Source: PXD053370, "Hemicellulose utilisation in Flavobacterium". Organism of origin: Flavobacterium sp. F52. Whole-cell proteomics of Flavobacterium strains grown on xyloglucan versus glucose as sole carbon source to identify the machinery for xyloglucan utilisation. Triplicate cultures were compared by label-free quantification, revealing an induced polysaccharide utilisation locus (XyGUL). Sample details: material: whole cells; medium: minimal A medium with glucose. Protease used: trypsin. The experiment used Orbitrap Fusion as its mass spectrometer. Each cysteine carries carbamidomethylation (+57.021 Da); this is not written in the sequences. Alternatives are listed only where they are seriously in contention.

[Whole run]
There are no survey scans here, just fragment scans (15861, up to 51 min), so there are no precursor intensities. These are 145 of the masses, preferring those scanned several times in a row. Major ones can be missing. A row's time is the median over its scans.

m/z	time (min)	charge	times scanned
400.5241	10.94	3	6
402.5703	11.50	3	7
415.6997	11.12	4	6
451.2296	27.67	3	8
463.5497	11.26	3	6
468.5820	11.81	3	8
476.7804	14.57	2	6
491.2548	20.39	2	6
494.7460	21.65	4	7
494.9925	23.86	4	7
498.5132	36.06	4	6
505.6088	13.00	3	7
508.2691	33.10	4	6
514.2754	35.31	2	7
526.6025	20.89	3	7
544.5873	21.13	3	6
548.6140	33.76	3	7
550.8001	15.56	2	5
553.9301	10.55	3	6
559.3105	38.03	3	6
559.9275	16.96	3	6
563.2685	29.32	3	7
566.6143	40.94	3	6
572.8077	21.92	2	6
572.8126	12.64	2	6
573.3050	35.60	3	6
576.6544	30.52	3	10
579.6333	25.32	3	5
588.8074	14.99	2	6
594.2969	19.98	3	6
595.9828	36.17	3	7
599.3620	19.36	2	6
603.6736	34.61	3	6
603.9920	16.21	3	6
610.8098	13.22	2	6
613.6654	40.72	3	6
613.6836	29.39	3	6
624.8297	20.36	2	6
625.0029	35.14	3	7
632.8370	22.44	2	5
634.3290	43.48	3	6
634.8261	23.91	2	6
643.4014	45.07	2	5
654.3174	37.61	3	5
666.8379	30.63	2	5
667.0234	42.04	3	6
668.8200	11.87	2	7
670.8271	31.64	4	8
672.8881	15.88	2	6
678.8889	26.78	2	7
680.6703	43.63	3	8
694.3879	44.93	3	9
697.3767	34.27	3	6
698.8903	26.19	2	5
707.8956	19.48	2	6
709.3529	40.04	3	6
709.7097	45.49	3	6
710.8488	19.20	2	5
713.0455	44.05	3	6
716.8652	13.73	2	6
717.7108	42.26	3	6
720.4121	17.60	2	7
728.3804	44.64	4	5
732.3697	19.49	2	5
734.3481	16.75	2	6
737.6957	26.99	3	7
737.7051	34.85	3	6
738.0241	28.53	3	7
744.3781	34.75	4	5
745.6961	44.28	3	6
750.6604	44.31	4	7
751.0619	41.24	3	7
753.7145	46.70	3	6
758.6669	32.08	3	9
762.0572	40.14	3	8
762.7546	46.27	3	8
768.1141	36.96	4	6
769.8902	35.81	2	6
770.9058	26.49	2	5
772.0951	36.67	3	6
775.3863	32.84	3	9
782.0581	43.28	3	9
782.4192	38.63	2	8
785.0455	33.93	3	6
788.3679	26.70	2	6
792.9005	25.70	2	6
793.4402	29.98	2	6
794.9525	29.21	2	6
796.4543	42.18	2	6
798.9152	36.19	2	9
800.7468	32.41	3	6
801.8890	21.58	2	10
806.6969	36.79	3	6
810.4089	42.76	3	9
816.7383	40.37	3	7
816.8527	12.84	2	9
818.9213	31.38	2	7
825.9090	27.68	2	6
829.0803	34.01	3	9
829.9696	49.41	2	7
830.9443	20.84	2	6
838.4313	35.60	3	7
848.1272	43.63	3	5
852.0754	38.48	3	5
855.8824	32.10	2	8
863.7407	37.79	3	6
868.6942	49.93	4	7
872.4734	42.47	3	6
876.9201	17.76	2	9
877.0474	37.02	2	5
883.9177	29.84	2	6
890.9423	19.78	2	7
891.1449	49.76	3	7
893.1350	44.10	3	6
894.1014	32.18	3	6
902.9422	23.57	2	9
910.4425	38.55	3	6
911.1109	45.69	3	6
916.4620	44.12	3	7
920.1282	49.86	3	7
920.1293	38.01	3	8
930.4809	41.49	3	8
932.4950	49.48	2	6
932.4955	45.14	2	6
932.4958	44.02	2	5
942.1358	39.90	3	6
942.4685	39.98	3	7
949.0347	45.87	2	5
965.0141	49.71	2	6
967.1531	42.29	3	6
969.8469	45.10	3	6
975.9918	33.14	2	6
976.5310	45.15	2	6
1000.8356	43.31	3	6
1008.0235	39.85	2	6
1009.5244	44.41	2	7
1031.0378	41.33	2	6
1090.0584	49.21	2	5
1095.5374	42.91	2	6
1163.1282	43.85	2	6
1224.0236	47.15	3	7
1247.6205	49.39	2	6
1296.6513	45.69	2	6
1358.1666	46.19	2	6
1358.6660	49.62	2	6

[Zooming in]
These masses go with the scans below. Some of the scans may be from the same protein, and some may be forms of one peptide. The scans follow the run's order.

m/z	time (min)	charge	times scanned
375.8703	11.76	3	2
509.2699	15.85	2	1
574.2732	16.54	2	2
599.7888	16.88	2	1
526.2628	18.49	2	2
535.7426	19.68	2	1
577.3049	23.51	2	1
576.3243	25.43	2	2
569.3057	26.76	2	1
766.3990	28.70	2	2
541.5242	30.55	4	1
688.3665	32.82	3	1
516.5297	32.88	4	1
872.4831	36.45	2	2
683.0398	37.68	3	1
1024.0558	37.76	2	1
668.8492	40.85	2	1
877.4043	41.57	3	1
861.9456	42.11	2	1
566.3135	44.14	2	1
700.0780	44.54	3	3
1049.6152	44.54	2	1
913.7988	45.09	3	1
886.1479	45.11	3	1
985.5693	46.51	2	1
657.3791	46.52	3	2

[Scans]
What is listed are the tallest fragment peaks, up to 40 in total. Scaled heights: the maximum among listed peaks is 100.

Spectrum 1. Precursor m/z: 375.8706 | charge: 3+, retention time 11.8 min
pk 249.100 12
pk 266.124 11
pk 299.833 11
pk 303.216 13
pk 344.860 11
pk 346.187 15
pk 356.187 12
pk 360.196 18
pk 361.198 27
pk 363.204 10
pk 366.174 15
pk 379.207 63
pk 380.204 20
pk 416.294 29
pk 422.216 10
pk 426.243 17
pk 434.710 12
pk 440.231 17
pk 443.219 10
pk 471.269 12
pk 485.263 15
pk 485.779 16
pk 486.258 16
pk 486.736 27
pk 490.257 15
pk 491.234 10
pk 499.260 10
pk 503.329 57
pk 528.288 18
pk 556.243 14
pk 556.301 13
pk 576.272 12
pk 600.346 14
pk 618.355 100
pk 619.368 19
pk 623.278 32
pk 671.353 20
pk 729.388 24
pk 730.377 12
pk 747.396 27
Call: HQLEDSIRK, high
Annotated peaks: 303.216 -> y2 +RK, 416.294 -> y3 +I, 503.329 -> y4 +S, 618.355 -> y5 +D, 747.396 -> y6 +E, 266.124 -> b2 +HQ, 379.207 -> b3 +L, 623.278 -> b5 +ED, 490.257 -> b8 2+ +SIR, 600.346 -> y5-H2O, 729.388 -> y6-H2O, 730.377 -> y6-NH3, 486.258 -> y8-NH3 2+, 249.100 -> b2-NH3, 361.198 -> b3-H2O

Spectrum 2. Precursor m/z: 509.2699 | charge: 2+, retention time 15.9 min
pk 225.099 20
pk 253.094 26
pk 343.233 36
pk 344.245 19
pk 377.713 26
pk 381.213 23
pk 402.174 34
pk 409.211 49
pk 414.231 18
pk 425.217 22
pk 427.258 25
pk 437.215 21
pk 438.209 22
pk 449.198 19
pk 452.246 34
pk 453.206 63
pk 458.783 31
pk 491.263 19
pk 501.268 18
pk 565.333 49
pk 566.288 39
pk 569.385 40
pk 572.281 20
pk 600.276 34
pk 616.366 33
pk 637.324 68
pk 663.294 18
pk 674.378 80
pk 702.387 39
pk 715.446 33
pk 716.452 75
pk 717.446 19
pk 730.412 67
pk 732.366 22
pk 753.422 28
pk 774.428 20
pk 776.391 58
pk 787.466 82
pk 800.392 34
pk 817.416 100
Call: SIDHIAYAK, high
Annotated peaks: 381.213 -> y3 +YAK, 452.246 -> y4 +A, 565.333 -> y5 +I, 702.387 -> y6 +H, 817.416 -> y7 +D, 409.211 -> y7 2+, 453.206 -> b4, 566.288 -> b5 +I, 637.324 -> b6 +A, 800.392 -> b7 +Y

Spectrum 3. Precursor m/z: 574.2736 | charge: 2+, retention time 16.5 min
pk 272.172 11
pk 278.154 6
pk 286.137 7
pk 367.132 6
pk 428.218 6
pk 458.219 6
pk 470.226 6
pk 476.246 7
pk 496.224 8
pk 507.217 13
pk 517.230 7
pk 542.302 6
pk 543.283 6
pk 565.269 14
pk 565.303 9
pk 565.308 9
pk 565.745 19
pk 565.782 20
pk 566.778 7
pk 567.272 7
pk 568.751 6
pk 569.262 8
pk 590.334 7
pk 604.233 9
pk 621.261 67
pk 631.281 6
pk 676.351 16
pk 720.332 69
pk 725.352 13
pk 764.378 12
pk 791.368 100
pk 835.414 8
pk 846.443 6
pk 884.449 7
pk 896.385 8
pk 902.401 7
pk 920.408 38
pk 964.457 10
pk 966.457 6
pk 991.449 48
Call: GVAEAVNNDMK, high
Annotated peaks: 278.154 -> y2 +MK, 507.217 -> y4 +ND, 621.261 -> y5 +N, 720.332 -> y6 +V, 791.368 -> y7 +A, 920.408 -> y8 +E, 991.449 -> y9 +A, 496.224 -> y9 2+, 428.218 -> b5, 604.233 -> y5-NH3, 902.401 -> y8-H2O, 565.269 -> prec-H2O 2+

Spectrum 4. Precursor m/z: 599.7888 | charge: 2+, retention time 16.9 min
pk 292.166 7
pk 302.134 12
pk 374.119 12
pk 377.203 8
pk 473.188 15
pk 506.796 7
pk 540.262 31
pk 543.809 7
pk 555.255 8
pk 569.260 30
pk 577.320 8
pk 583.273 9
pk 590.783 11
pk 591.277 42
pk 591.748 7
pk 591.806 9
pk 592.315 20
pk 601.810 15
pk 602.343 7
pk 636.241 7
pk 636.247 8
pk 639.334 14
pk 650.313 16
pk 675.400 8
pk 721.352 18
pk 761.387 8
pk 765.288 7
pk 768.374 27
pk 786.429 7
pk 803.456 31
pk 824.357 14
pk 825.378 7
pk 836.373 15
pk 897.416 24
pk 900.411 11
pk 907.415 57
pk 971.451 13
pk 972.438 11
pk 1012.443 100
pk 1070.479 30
Call: KYADASGMLDK, high
Annotated peaks: 650.313 -> y6, 721.352 -> y7 +A, 836.373 -> y8 +D, 907.415 -> y9 +A, 1070.479 -> y10 +Y, 292.166 -> b2 +KY, 824.357 -> b8, 590.783 -> prec-H2O 2+, 591.277 -> prec-NH3 2+

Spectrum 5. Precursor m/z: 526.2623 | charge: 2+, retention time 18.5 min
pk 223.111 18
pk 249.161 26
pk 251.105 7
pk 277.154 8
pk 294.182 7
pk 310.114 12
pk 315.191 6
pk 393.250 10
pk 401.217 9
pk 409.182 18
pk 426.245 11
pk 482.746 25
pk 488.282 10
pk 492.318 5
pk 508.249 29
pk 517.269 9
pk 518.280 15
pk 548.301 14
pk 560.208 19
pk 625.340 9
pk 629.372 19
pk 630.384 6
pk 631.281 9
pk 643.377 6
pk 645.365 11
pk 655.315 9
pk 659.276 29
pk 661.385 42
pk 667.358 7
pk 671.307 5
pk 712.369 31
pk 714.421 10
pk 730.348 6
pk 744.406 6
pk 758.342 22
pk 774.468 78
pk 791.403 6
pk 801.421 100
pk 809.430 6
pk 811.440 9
Call: SYGDHVVFK, high
Annotated peaks: 294.182 -> y2 +FK, 393.250 -> y3 +V, 492.318 -> y4 +V, 629.372 -> y5 +H, 315.191 -> y5 2+, 744.406 -> y6 +D, 801.421 -> y7 +G, 401.217 -> y7 2+, 482.746 -> y8 2+ +Y, 251.105 -> b2 +SY, 560.208 -> b5 +GDH, 659.276 -> b6 +V, 758.342 -> b7 +V, 277.154 -> y2-NH3, 223.111 -> a2, 631.281 -> a6, 730.348 -> a7, 310.114 -> int(GDH), 409.182 -> int(GDHV)

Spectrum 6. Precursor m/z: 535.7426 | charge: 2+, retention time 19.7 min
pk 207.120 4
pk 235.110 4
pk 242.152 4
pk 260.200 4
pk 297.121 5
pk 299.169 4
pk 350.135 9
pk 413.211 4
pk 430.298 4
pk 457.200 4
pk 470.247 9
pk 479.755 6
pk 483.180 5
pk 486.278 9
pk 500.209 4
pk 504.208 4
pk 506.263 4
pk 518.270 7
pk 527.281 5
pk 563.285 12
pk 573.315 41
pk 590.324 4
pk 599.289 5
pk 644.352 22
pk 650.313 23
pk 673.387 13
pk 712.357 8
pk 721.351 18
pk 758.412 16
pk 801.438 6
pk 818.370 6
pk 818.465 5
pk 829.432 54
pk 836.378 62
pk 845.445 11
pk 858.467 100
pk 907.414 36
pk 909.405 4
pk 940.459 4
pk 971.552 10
Against scan 4, the neutral mass is about 128.09 Da lighter. The peaks in common include that scan's y6, y7, y8 and y9.
Call: YADASGMLDK, high
Annotated peaks: 506.263 -> y4, 563.285 -> y5 +G, 650.313 -> y6 +S, 721.351 -> y7 +A, 836.378 -> y8 +D, 907.414 -> y9 +A, 235.110 -> b2 +YA, 350.135 -> b3 +D, 818.370 -> y8-H2O
Further peaks fit a co-eluting peptide: VIGQNEAVLK, charge 2, m/z 535.81; its peaks: 430.298 -> y4, 673.387 -> y6, 712.357 -> b7, 801.438 -> y7, 858.467 -> y8, 971.552 -> y9

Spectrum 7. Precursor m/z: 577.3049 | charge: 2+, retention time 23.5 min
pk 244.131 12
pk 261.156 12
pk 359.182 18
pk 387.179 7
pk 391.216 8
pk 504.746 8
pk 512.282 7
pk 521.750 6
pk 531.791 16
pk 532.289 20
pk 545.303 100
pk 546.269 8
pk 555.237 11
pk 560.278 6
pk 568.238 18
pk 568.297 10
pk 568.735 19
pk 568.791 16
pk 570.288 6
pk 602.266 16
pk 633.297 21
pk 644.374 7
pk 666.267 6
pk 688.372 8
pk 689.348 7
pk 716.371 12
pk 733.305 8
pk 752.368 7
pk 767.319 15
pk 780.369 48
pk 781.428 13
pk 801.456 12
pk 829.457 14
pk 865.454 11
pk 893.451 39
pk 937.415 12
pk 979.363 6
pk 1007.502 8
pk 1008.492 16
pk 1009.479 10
Call: M[+15.9949]RELSFLNK, high
Annotated peaks: 261.156 -> y2 +NK, 546.269 -> b4, 633.297 -> b5 +S, 780.369 -> b6 +F, 893.451 -> b7 +L, 1007.502 -> b8 +N, 244.131 -> y2-NH3, 716.371 -> b6-CH4SO, 829.457 -> b7-CH4SO, 865.454 -> a7, 545.303 -> prec-CH4SO 2+, 568.297 -> prec-H2O 2+, 568.791 -> prec-NH3 2+

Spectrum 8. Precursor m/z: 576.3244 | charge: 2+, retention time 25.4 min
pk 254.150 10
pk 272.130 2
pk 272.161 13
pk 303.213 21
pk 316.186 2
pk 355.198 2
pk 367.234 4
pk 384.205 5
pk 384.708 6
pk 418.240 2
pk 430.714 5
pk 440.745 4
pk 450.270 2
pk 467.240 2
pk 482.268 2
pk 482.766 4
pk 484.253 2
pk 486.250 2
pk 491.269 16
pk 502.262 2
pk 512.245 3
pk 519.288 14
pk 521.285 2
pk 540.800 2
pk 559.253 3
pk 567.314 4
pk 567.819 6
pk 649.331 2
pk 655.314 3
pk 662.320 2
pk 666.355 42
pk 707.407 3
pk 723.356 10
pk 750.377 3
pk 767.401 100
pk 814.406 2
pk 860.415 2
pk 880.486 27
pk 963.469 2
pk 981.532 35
Call: GITITFTDKR, high
Annotated peaks: 303.213 -> y2 +KR, 418.240 -> y3 +D, 519.288 -> y4 +T, 666.355 -> y5 +F, 767.401 -> y6 +T, 384.205 -> y6 2+, 880.486 -> y7 +I, 440.745 -> y7 2+, 981.532 -> y8 +T, 491.269 -> y8 2+, 272.161 -> b3 +GIT, 502.262 -> y4-NH3, 649.331 -> y5-NH3, 750.377 -> y6-NH3, 482.268 -> y8-H2O 2+, 254.150 -> b3-H2O, 367.234 -> b4-H2O, 567.314 -> prec-H2O 2+, 316.186 -> int(TIT), 567.819 -> prec-H2O 2+ 13C

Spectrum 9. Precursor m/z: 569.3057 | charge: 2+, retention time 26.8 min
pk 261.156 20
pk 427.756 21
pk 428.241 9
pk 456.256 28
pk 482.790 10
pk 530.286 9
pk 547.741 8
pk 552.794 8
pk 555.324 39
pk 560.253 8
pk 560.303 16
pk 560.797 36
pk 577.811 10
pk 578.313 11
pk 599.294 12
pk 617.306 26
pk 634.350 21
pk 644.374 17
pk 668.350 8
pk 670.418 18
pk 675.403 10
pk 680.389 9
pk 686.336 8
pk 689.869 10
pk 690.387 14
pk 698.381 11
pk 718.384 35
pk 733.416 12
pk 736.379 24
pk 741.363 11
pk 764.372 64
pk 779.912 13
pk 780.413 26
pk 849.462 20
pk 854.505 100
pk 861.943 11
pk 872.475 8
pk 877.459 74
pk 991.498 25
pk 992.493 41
Relative to scan 7, this peptide measures about 16.00 Da lighter. The peaks in common include scan 7's y2. Shifted by that mass: that scan's b5 to 617.306, b6 to 764.372, b7 to 877.459, b8 to 991.498.
Call: MRELSFLNK, fairly high; M[+15.9949]RELAFLNK, very low
Another sequence also explains some of the peaks.
Annotated peaks for the first candidate: 261.156 -> y2 +NK, 617.306 -> b5, 764.372 -> b6 +F, 877.459 -> b7 +L, 991.498 -> b8 +N, 599.294 -> b5-H2O, 736.379 -> a6, 849.462 -> a7, 560.303 -> prec-H2O 2+, 560.797 -> prec-NH3 2+

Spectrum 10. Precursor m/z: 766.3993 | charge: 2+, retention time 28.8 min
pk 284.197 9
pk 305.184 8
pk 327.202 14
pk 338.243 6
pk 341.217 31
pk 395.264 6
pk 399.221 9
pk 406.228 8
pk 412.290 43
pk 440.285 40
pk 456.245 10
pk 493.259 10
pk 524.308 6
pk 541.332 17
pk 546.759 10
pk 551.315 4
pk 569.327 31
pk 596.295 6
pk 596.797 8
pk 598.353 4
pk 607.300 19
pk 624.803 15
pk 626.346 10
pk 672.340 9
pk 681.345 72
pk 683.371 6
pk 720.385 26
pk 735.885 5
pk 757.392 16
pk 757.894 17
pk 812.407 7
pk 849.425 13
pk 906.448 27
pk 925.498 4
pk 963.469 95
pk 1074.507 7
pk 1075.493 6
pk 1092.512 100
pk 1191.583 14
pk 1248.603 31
Call: GILGVEGGELNSTASK, high
Annotated peaks: 305.184 -> y3 +ASK, 406.228 -> y4 +T, 493.259 -> y5 +S, 607.300 -> y6 +N, 720.385 -> y7 +L, 849.425 -> y8 +E, 906.448 -> y9 +G, 963.469 -> y10 +G, 1092.512 -> y11 +E, 546.759 -> y11 2+, 1191.583 -> y12 +V, 596.295 -> y12 2+, 1248.603 -> y13 +G, 624.803 -> y13 2+, 681.345 -> y14 2+ +L, 284.197 -> b3 +GIL, 341.217 -> b4 +G, 440.285 -> b5 +V, 569.327 -> b6 +E, 626.346 -> b7 +G, 683.371 -> b8 +G, 812.407 -> b9 +E, 925.498 -> b10 +L, 1074.507 -> y11-H2O, 1075.493 -> y11-NH3, 672.340 -> y14-H2O 2+, 551.315 -> b6-H2O, 412.290 -> a5, 541.332 -> a6, 598.353 -> a7, 757.392 -> prec-H2O 2+, 757.894 -> prec-NH3 2+, 399.221 -> int(LGVE), 596.797 -> y12 2+ 13C

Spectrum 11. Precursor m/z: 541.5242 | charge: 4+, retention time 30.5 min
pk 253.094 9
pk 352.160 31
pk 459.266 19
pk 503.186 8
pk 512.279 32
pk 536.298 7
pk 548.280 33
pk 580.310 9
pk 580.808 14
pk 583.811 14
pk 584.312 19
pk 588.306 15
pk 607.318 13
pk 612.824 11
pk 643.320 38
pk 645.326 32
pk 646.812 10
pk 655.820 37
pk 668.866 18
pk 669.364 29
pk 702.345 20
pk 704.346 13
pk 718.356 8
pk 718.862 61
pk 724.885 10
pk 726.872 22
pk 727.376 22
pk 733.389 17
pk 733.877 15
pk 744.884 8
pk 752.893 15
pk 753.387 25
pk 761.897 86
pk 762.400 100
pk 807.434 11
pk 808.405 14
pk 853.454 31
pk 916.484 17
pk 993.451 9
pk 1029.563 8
Call: not identified
Part of the spectrum fits: VGEGIHLTLNENAVR, charge 3, m/z 541.29; its peaks: 459.266 -> y4, 588.306 -> y5, 807.434 -> b8, 916.484 -> y8, 1029.563 -> y9

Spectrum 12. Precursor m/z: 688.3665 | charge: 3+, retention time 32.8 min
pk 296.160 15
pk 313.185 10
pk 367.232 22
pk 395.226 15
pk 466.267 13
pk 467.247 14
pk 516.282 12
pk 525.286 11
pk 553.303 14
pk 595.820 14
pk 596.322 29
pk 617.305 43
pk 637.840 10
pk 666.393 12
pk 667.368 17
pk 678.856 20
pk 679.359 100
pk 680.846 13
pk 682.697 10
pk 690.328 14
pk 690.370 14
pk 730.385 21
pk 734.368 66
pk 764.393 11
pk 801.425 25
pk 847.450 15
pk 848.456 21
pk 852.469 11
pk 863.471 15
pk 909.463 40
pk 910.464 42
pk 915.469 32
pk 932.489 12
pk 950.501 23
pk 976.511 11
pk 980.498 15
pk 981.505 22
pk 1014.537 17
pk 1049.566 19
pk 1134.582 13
Call: VSGGLHGVGVSVVNALSVHM[+15.9949]K, fairly high
Annotated peaks: 617.305 -> y5, 730.385 -> y6 +L, 801.425 -> y7 +A, 915.469 -> y8 +N, 1014.537 -> y9 +V, 678.856 -> y13 2+, 764.393 -> b9, 863.471 -> b10 +V, 950.501 -> b11 +S, 1049.566 -> b12 +V, 525.286 -> b12 2+, 667.368 -> b15 2+ +VNA, 553.303 -> y5-CH4SO, 666.393 -> y6-CH4SO, 932.489 -> b11-H2O, 516.282 -> b12-H2O 2+, 682.697 -> prec-NH3 3+, 313.185 -> int(VVN)

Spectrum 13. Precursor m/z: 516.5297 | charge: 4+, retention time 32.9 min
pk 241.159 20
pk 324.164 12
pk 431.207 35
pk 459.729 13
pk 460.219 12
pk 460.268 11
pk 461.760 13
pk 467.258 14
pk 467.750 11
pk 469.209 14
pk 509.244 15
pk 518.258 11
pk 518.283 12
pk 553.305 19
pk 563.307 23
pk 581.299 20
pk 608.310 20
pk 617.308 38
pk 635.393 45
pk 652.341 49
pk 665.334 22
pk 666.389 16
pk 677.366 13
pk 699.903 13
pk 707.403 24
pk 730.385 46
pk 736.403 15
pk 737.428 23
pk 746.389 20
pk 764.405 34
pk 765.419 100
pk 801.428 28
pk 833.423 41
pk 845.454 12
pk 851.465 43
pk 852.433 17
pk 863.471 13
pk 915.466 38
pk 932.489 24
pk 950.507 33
The same neutral mass as scan 12, in a different charge state and at about the same time. Recurring here: that scan's b9, b10, b11, y5, y6, y7 and y8.
Call: VSGGLHGVGVSVVNALSVHM[+15.9949]K, fairly high
Annotated peaks: 431.207 -> y3 +HM[+15.9949]K, 617.308 -> y5 +SV, 730.385 -> y6 +L, 801.428 -> y7 +A, 915.466 -> y8 +N, 608.310 -> b7, 764.405 -> b9 +VG, 863.471 -> b10 +V, 950.507 -> b11 +S, 553.305 -> y5-CH4SO, 666.389 -> y6-CH4SO, 737.428 -> y7-CH4SO, 746.389 -> b9-H2O, 845.454 -> b10-H2O, 932.489 -> b11-H2O, 324.164 -> int(SVH)

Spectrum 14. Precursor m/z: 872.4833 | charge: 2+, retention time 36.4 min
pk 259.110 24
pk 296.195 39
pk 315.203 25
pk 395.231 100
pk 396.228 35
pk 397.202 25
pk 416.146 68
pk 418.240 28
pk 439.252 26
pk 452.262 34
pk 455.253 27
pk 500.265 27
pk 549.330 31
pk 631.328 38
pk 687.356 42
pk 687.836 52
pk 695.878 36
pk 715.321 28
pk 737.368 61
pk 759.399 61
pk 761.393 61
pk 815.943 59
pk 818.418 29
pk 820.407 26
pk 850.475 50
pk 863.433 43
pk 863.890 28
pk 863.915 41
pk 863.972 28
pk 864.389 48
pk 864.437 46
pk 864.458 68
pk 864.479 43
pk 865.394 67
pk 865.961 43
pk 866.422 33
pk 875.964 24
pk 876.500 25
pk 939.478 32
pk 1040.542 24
Call: LIETYYRPTLVFTK, fairly high
Annotated peaks: 395.231 -> y3 +FTK, 759.399 -> y12 2+, 815.943 -> y13 2+ +I, 939.478 -> b7, 439.252 -> b4-H2O, 863.972 -> prec-NH3 2+

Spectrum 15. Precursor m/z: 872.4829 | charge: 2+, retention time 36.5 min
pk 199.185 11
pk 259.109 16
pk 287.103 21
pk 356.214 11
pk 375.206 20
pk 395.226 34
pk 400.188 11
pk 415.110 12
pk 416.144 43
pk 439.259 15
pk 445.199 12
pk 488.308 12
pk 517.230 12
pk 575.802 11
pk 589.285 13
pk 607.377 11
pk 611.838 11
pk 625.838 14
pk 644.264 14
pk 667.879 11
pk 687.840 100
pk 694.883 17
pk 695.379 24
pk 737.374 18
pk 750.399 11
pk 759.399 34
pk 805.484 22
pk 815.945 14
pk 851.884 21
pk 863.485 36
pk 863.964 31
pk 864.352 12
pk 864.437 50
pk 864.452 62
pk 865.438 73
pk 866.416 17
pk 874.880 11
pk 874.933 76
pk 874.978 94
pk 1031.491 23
The same precursor as scan 14 and at about the same time. Recurring here: scan 14's y3, y12 2+ and y13 2+.
Call: LIETYYRPTLVFTK, high
Annotated peaks: 395.226 -> y3 +FTK, 607.377 -> y5 +LV, 805.484 -> y7 +PT, 694.883 -> y11 2+, 759.399 -> y12 2+ +E, 815.945 -> y13 2+ +I, 356.214 -> b3 +LIE, 625.838 -> b10 2+, 750.399 -> y12-H2O 2+, 439.259 -> b4-H2O, 863.485 -> prec-H2O 2+, 863.964 -> prec-NH3 2+, 695.379 -> y11 2+ 13C

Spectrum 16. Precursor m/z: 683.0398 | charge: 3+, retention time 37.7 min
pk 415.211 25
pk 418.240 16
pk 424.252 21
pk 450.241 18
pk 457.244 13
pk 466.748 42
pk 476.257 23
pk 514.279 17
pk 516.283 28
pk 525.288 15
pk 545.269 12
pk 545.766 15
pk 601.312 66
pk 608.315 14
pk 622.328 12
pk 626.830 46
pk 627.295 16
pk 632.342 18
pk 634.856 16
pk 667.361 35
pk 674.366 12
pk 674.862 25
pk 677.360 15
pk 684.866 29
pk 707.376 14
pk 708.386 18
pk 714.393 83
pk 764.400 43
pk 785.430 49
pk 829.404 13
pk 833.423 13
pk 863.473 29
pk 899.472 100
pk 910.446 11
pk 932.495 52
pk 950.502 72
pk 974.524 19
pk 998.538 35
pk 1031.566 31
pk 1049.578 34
Compared with scan 12, the neutral mass is about 15.98 Da lighter. Shared peaks include that scan's b9, b10, b11, b12, b12 2+ and b15 2+. Moved by the same mass: that scan's y5 to 601.312, y6 to 714.393, y7 to 785.430, y8 to 899.472, y9 to 998.538.
Call: VSGGLHGVGVSVVNALSVHMK, high
Annotated peaks: 415.211 -> y3 +HMK, 514.279 -> y4 +V, 601.312 -> y5 +S, 714.393 -> y6 +L, 785.430 -> y7 +A, 899.472 -> y8 +N, 450.241 -> y8 2+, 998.538 -> y9 +V, 974.524 -> y20 2+, 608.315 -> b7, 707.376 -> b8 +V, 764.400 -> b9 +G, 863.473 -> b10 +V, 950.502 -> b11 +S, 1049.578 -> b12 +V, 525.288 -> b12 2+, 667.361 -> b15 2+ +VNA, 932.495 -> b11-H2O, 466.748 -> b11-H2O 2+, 1031.566 -> b12-H2O, 516.283 -> b12-H2O 2+, 677.360 -> prec-NH3 3+

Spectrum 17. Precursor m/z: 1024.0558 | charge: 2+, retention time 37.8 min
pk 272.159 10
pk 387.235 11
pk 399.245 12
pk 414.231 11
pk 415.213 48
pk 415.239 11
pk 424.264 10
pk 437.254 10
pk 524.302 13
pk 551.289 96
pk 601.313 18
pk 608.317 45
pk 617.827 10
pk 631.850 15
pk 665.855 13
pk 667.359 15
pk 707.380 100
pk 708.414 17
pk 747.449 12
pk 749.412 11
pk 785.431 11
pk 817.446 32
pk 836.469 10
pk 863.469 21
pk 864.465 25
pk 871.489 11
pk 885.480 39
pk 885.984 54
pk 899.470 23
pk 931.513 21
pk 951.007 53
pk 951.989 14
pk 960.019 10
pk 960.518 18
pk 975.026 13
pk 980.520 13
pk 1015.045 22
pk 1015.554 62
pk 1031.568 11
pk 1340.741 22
Same neutral mass as scan 16, in a different charge state and at about the same time. Shared peaks include scan 16's b7, b8, b10, b15 2+, y3, y5, y7 and y8.
Call: VSGGLHGVGVSVVNALSVHMK, high
Annotated peaks: 415.213 -> y3 +HMK, 601.313 -> y5 +SV, 785.431 -> y7 +AL, 899.470 -> y8 +N, 1340.741 -> y13, 817.446 -> y16 2+ +HGV, 414.231 -> b5, 551.289 -> b6 +H, 608.317 -> b7 +G, 707.380 -> b8 +V, 863.469 -> b10 +GV, 631.850 -> b14 2+, 667.359 -> b15 2+ +A, 885.480 -> b19 2+, 951.007 -> b20 2+ +M, 980.520 -> y9-H2O, 1031.568 -> b12-H2O, 1015.045 -> prec-H2O 2+, 1015.554 -> prec-NH3 2+, 272.159 -> int(ALS), 885.984 -> b19 2+ 13C

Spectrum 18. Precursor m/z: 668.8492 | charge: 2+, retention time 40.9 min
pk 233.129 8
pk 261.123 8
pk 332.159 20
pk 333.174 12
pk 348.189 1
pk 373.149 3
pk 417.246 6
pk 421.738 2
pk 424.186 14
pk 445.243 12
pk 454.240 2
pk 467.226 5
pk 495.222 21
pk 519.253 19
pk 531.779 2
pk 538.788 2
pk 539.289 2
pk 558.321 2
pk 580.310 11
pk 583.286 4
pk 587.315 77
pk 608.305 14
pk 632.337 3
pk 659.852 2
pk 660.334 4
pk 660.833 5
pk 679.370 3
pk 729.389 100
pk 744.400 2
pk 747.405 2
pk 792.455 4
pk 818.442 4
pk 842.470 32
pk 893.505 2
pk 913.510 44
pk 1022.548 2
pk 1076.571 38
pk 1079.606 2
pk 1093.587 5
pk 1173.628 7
Call: YPYALPIWGEK, high
Annotated peaks: 333.174 -> y3 +GEK, 519.253 -> y4 +W, 632.337 -> y5 +I, 729.389 -> y6 +P, 842.470 -> y7 +L, 421.738 -> y7 2+, 913.510 -> y8 +A, 1076.571 -> y9 +Y, 538.788 -> y9 2+, 1173.628 -> y10 +P, 587.315 -> y10 2+, 261.123 -> b2 +YP, 424.186 -> b3 +Y, 495.222 -> b4 +A, 608.305 -> b5 +L, 818.442 -> b7 +PI, 233.129 -> a2, 467.226 -> a4, 580.310 -> a5, 660.334 -> prec-NH3 2+, 332.159 -> int(PYA), 348.189 -> int(YAL), 373.149 -> int(WGE), 445.243 -> int(PYAL), 454.240 -> int(PIWG), 583.286 -> int(PIWGE), 539.289 -> y9 2+ 13C, 660.833 -> prec-NH3 2+ 13C

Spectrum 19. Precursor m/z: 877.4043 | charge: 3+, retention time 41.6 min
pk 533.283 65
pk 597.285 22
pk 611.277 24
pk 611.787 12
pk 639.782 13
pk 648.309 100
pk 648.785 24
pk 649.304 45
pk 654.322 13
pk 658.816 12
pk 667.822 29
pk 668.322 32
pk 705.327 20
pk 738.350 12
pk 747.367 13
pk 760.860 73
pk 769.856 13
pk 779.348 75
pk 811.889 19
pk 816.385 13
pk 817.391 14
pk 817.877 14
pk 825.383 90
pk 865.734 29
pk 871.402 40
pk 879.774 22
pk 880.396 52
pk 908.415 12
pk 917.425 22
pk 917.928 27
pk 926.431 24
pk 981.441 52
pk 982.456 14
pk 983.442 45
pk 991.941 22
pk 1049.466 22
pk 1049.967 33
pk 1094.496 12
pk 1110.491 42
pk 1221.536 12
Call: YKGLGEMNAEQLWETTMDPNFR, fairly high
Annotated peaks: 533.283 -> y4, 648.309 -> y5 +D, 779.348 -> y6 +M, 880.396 -> y7 +T, 981.441 -> y8 +T, 1110.491 -> y9 +E, 648.785 -> y10 2+ +W, 705.327 -> y11 2+ +L, 611.277 -> b11 2+, 667.822 -> b12 2+ +L, 760.860 -> b13 2+ +W, 825.383 -> b14 2+ +E, 926.431 -> b16 2+ +TT, 991.941 -> b17 2+ +M, 1049.466 -> b18 2+ +D, 639.782 -> y10-H2O 2+, 658.816 -> b12-H2O 2+, 816.385 -> b14-H2O 2+, 917.425 -> b16-H2O 2+, 983.442 -> b17-NH3 2+, 871.402 -> prec-H2O 3+, 668.322 -> b12 2+ 13C, 917.928 -> b16-H2O 2+ 13C, 1049.967 -> b18 2+ 13C

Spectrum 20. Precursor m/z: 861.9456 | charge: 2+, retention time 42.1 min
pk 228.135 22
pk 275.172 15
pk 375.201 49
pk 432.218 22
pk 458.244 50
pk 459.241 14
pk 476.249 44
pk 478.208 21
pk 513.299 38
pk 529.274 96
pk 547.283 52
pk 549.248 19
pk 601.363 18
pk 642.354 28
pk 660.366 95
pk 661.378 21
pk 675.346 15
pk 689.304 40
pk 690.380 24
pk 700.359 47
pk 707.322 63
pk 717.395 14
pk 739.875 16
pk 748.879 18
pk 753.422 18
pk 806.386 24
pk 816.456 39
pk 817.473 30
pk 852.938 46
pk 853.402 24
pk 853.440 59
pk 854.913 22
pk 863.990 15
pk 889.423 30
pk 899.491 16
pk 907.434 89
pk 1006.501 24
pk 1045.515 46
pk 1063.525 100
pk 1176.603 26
Call: NIFTALGVTVGTAEDSK, high
Annotated peaks: 478.208 -> y4, 549.248 -> y5 +A, 707.322 -> y7 +GT, 806.386 -> y8 +V, 907.434 -> y9 +T, 1006.501 -> y10 +V, 1063.525 -> y11 +G, 1176.603 -> y12 +L, 228.135 -> b2 +NI, 375.201 -> b3 +F, 476.249 -> b4 +T, 547.283 -> b5 +A, 660.366 -> b6 +L, 717.395 -> b7 +G, 816.456 -> b8 +V, 689.304 -> y7-H2O, 889.423 -> y9-H2O, 1045.515 -> y11-H2O, 739.875 -> y15-NH3 2+, 458.244 -> b4-H2O, 529.274 -> b5-H2O, 642.354 -> b6-H2O, 700.359 -> b7-NH3, 899.491 -> b9-H2O, 852.938 -> prec-H2O 2+, 853.440 -> prec-NH3 2+

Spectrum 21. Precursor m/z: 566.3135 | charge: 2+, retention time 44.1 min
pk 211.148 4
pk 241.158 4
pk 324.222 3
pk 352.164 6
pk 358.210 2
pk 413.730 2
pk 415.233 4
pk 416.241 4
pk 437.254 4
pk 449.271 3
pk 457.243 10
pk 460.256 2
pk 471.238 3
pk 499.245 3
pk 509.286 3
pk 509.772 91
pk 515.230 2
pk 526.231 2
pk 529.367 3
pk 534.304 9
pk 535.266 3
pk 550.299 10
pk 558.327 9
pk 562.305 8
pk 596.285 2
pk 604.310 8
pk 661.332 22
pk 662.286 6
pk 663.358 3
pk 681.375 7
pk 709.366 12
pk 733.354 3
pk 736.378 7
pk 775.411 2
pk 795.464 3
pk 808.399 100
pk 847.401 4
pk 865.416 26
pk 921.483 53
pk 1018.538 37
Call: IPLFGFFYK, fairly high; IPIFGFFYK, very low
Leucine and isoleucine cannot be told apart here.
Annotated peaks for the first candidate: 457.243 -> y3 +FYK, 604.310 -> y4 +F, 661.332 -> y5 +G, 808.399 -> y6 +F, 921.483 -> y7 +L, 1018.538 -> y8 +P, 509.772 -> y8 2+, 352.164 -> int(FGF), 358.210 -> int(PLF), 415.233 -> int(PLFG), 515.230 -> int(GFFY), 562.305 -> int(PLFGF), 709.366 -> int(PLFGFF)

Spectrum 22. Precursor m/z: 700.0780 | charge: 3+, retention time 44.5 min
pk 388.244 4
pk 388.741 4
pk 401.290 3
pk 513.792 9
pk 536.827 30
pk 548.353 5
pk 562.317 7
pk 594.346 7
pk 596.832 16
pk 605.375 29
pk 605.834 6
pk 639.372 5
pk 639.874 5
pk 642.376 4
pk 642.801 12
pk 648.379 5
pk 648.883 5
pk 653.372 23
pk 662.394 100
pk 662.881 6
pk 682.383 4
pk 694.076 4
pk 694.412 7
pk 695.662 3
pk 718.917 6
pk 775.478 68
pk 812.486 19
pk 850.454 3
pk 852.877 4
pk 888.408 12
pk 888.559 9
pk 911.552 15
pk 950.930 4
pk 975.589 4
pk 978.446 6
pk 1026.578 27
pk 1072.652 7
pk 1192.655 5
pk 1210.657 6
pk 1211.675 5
Call: KITIENIVDPSIIGGFILR, high
Annotated peaks: 401.290 -> y3 +ILR, 548.353 -> y4 +F, 605.375 -> y5 +G, 662.394 -> y6 +G, 775.478 -> y7 +I, 388.244 -> y7 2+, 888.559 -> y8 +I, 975.589 -> y9 +S, 1072.652 -> y10 +P, 536.827 -> y10 2+, 594.346 -> y11 2+ +D, 812.486 -> b7, 911.552 -> b8 +V, 1026.578 -> b9 +D, 513.792 -> b9 2+, 562.317 -> b10 2+ +P, 1210.657 -> b11 +S, 605.834 -> b11 2+, 718.917 -> b13 2+ +II, 682.383 -> b6-NH3, 1192.655 -> b11-H2O, 596.832 -> b11-H2O 2+, 653.372 -> b12-H2O 2+, 694.076 -> prec-H2O 3+, 694.412 -> prec-H2O 3+ 13C

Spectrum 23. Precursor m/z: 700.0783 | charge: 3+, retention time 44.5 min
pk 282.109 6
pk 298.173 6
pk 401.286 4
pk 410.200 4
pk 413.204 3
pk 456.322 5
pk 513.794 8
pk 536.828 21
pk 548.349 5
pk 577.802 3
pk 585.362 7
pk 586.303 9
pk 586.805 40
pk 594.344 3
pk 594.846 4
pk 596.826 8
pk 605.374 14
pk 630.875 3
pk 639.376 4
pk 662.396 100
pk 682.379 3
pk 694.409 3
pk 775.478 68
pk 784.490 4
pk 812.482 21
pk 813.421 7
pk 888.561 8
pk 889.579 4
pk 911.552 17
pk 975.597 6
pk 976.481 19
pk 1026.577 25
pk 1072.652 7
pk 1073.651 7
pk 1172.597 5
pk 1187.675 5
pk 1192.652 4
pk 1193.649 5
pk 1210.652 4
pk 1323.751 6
The same precursor as scan 22 and at about the same time. The peaks in common include scan 22's y5, y6, y7, y8, y9, y10, y10 2+ and y11 2+.
Call: KITIENIVDPSIIGGFILR, high
Annotated peaks: 401.286 -> y3 +ILR, 548.349 -> y4 +F, 605.374 -> y5 +G, 662.396 -> y6 +G, 775.478 -> y7 +I, 888.561 -> y8 +I, 975.597 -> y9 +S, 1072.652 -> y10 +P, 536.828 -> y10 2+, 1187.675 -> y11 +D, 594.344 -> y11 2+, 456.322 -> b4, 585.362 -> b5 +E, 812.482 -> b7 +NI, 911.552 -> b8 +V, 1026.577 -> b9 +D, 513.794 -> b9 2+, 1210.652 -> b11 +PS, 1323.751 -> b12 +I, 682.379 -> b6-NH3, 1192.652 -> b11-H2O, 1193.649 -> b11-NH3, 596.826 -> b11-H2O 2+, 784.490 -> a7, 694.409 -> prec-NH3 3+, 298.173 -> int(PSI), 413.204 -> int(DPSI), 594.846 -> y11 2+ 13C, 1073.651 -> y10 13C

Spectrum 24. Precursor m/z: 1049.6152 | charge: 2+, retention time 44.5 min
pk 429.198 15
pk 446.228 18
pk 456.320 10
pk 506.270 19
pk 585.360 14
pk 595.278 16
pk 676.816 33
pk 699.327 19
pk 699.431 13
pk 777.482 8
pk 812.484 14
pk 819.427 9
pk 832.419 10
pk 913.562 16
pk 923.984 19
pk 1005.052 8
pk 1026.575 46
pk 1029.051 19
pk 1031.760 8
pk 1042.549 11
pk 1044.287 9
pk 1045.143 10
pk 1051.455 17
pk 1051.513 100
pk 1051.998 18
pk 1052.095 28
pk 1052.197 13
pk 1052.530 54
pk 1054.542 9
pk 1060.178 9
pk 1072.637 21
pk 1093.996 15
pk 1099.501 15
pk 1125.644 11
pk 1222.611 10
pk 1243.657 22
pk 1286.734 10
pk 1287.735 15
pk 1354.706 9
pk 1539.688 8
Same neutral mass as scan 23, at another charge and at about the same time. Shared peaks include that scan's b4, b5, b7, b9 and y10.
Call: KITIENIVDPSIIGGFILR, low
Annotated peaks: 1072.637 -> y10, 1286.734 -> y12 +VD, 456.320 -> b4, 585.360 -> b5 +E, 812.484 -> b7 +NI, 1026.575 -> b9 +VD, 1287.735 -> y12 13C

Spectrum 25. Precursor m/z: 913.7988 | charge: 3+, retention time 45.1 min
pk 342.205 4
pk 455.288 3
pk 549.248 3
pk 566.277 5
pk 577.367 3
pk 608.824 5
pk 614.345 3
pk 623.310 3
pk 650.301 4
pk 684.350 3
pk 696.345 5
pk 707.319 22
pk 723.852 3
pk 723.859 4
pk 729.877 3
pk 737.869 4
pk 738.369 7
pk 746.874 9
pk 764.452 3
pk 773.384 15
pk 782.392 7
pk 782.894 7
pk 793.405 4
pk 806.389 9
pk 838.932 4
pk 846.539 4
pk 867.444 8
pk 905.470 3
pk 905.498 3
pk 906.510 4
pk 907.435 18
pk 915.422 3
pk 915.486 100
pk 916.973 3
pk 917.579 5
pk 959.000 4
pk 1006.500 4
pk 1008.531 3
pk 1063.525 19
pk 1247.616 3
Against scan 20, this peptide measures about 1016.50 Da heavier. The peaks in common include that scan's y5, y7, y8, y9, y10 and y11.
Call: VFENEEIRNIFTALGVTVGTAEDSK, fairly high
Annotated peaks: 549.248 -> y5, 650.301 -> y6 +T, 707.319 -> y7 +G, 806.389 -> y8 +V, 907.435 -> y9 +T, 1006.500 -> y10 +V, 1063.525 -> y11 +G, 566.277 -> b9 2+, 696.345 -> b11 2+ +IF, 746.874 -> b12 2+ +T, 782.392 -> b13 2+ +A, 838.932 -> b14 2+ +L, 867.444 -> b15 2+ +G, 916.973 -> b16 2+ +V, 737.869 -> b12-H2O 2+, 738.369 -> b12-NH3 2+, 773.384 -> b13-H2O 2+, 959.000 -> b17-NH3 2+, 1008.531 -> b18-NH3 2+, 782.894 -> b13 2+ 13C

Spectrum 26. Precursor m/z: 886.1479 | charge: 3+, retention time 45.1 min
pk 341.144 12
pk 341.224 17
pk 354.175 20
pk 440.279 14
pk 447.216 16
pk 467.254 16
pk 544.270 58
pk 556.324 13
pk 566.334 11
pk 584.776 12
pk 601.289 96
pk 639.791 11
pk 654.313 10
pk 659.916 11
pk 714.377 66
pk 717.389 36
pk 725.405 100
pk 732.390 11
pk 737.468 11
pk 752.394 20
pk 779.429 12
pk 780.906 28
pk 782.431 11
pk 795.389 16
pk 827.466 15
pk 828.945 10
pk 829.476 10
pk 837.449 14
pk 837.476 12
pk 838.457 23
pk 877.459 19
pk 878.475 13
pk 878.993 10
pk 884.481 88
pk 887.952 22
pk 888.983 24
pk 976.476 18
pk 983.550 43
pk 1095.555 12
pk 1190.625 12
Call: unknown

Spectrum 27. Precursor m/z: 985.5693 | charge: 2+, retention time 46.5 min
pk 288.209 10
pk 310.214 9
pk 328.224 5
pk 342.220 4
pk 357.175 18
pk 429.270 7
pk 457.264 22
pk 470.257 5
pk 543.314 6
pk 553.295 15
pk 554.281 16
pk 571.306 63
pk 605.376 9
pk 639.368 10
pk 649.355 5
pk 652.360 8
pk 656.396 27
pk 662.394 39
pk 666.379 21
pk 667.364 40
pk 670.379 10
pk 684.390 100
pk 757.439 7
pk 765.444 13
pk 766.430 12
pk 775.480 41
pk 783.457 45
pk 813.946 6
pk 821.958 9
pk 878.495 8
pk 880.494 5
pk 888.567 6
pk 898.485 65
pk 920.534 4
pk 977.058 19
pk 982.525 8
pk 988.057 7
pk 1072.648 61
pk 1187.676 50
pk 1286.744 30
Compared with scan 22, this peptide measures about 128.09 Da lighter. The peaks in common include scan 22's y5, y6, y7, y8 and y10. Shifted by that mass: scan 22's b7 to 684.390 (b6 here), b8 to 783.457 (b7 here), b9 to 898.485 (b8 here).
Call: ITIENIVDPSIIGGFILR, high
Annotated peaks: 605.376 -> y5, 662.394 -> y6 +G, 775.480 -> y7 +I, 888.567 -> y8 +I, 1072.648 -> y10 +PS, 1187.676 -> y11 +D, 1286.744 -> y12 +V, 757.439 -> y14 2+ +NI, 821.958 -> y15 2+ +E, 878.495 -> y16 2+ +I, 328.224 -> b3 +ITI, 457.264 -> b4 +E, 571.306 -> b5 +N, 684.390 -> b6 +I, 783.457 -> b7 +V, 898.485 -> b8 +D, 310.214 -> b3-H2O, 553.295 -> b5-H2O, 554.281 -> b5-NH3, 666.379 -> b6-H2O, 667.364 -> b6-NH3, 765.444 -> b7-H2O, 766.430 -> b7-NH3, 429.270 -> a4, 543.314 -> a5, 656.396 -> a6, 977.058 -> prec-NH3 2+, 357.175 -> int(IEN), 470.257 -> int(IENI)

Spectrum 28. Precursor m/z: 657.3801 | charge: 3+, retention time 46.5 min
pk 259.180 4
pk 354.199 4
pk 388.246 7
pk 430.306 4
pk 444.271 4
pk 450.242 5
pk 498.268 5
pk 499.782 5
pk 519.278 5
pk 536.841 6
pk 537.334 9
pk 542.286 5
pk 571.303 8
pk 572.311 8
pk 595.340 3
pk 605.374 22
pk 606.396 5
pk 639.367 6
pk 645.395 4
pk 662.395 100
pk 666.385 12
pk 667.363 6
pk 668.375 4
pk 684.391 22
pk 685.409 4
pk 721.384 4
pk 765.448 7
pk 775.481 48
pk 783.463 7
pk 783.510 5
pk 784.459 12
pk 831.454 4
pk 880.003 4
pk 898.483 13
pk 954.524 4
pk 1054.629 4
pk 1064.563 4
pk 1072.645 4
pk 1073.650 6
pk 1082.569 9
Same neutral mass as scan 27, at another charge and at about the same time. The peaks in common include scan 27's b5, b6, b7, b8, y5, y6, y7 and y10.
Call: ITIENIVDPSIIGGFILR, fairly high
Annotated peaks: 605.374 -> y5, 662.395 -> y6 +G, 775.481 -> y7 +I, 388.246 -> y7 2+, 1072.645 -> y10 +PSI, 571.303 -> b5, 684.391 -> b6 +I, 783.463 -> b7 +V, 898.483 -> b8 +D, 1082.569 -> b10 +PS, 1054.629 -> y10-H2O, 666.385 -> b6-H2O, 667.363 -> b6-NH3, 765.448 -> b7-H2O, 1064.563 -> b10-H2O

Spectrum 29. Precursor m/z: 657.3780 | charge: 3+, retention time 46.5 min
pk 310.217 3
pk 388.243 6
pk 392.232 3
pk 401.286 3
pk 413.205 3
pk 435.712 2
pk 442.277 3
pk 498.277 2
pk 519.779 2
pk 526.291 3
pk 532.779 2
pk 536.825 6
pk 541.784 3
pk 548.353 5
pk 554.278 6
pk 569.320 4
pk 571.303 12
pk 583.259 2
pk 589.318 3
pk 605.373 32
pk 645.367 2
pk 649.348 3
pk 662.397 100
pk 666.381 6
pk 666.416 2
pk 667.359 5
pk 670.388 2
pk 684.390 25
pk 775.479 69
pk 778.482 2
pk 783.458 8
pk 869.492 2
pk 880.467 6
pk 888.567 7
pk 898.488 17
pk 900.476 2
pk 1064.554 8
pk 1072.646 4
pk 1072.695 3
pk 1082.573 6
Same precursor as scan 28 and at about the same time. Recurring here: scan 28's b7, b8, b10, y5, y6, y7, y7 2+ and y10.
Call: ITIENIVDPSIIGGFILR, high
Annotated peaks: 401.286 -> y3 +ILR, 548.353 -> y4 +F, 605.373 -> y5 +G, 662.397 -> y6 +G, 775.479 -> y7 +I, 388.243 -> y7 2+, 888.567 -> y8 +I, 1072.646 -> y10 +PS, 536.825 -> y10 2+, 571.303 -> b5, 684.390 -> b6 +I, 783.458 -> b7 +V, 898.488 -> b8 +D, 1082.573 -> b10 +PS, 645.367 -> y6-NH3, 869.492 -> y16-H2O 2+, 554.278 -> b5-NH3, 666.381 -> b6-H2O, 667.359 -> b6-NH3, 880.467 -> b8-H2O, 1064.554 -> b10-H2O

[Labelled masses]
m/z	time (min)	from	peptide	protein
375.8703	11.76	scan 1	HQLEDSIRK	Caldesmon (A0A444W5J1)
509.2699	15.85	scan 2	SIDHIAYAK	recJ
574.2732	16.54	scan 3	GVAEAVNNDMK	atpH
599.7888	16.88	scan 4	KYADASGMLDK	DNA gyrase subunit B (A0A1G5EI37)
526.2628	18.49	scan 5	SYGDHVVFK	ATP-binding cassette, subfamily F, member 3 (A0ABY0M4M9)
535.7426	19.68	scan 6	YADASGMLDK	DNA gyrase subunit B (A0A1G5EI37)
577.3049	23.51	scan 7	M[+15.9949]RELSFLNK	DNA gyrase subunit B (A0A1G5EI37)
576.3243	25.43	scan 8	GITITFTDKR	DNA gyrase subunit B (A0A1G5EI37)
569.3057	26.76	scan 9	MRELSFLNK	DNA gyrase subunit B (A0A1G5EI37)
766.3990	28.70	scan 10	GILGVEGGELNSTASK	-
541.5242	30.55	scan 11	unlabelled	-
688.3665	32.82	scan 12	VSGGLHGVGVSVVNALSVHM[+15.9949]K	DNA gyrase subunit B (A0A1G5EI37)
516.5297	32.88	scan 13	VSGGLHGVGVSVVNALSVHM[+15.9949]K	DNA gyrase subunit B (A0A1G5EI37)
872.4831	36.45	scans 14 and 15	LIETYYRPTLVFTK	recJ
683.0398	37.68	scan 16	VSGGLHGVGVSVVNALSVHMK	DNA gyrase subunit B (A0A1G5EI37)
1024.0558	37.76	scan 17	VSGGLHGVGVSVVNALSVHMK	DNA gyrase subunit B (A0A1G5EI37)
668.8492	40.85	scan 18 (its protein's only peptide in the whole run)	YPYALPIWGEK	Uncharacterized protein (A0AAC9D3V8) (rests on one peptide)
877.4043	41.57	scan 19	YKGLGEMNAEQLWETTMDPNFR	DNA gyrase subunit B (A0A1G5EI37)
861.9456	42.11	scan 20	NIFTALGVTVGTAEDSK	DNA gyrase subunit B (A0A1G5EI37)
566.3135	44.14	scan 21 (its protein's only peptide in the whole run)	IPLFGFFYK	1-acyl-sn-glycerol-3-phosphate acyltransferase (A0A444W1S2) (rests on one peptide)
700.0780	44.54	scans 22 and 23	KITIENIVDPSIIGGFILR	atpH
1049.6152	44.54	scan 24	KITIENIVDPSIIGGFILR (uncertain)	atpH, if the peptide is right
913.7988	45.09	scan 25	VFENEEIRNIFTALGVTVGTAEDSK	DNA gyrase subunit B (A0A1G5EI37)
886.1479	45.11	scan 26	unlabelled	-
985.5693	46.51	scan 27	ITIENIVDPSIIGGFILR	atpH
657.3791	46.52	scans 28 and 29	ITIENIVDPSIIGGFILR	atpH

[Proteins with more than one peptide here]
- Scans 2, 14 and 15: 2 peptides of Single-stranded-DNA-specific exonuclease RecJ (recJ, A0AAC9CZI0, Flavobacterium anhuiense). These scans cover residues 146-154 and 366-379 of its 567 residues.
- Scans 3, 22, 23, 27, 28 and 29: 3 peptides of ATP synthase subunit delta (atpH, A0A444W2L8, Flavobacterium anhuiense). These scans cover residues 22-32 and 136-154 of its 177 residues. Scan 24 may belong here too.
- Scans 4, 6, 7, 8, 9, 12, 13, 16, 17, 19, 20 and 25: 8 peptides of DNA gyrase subunit B (gyrB_2, A0A1G5EI37, Flavobacterium anhuiense). These scans cover residues 115-135, 195-213, 305-315, 471-495 and 582-603 of its 646 residues.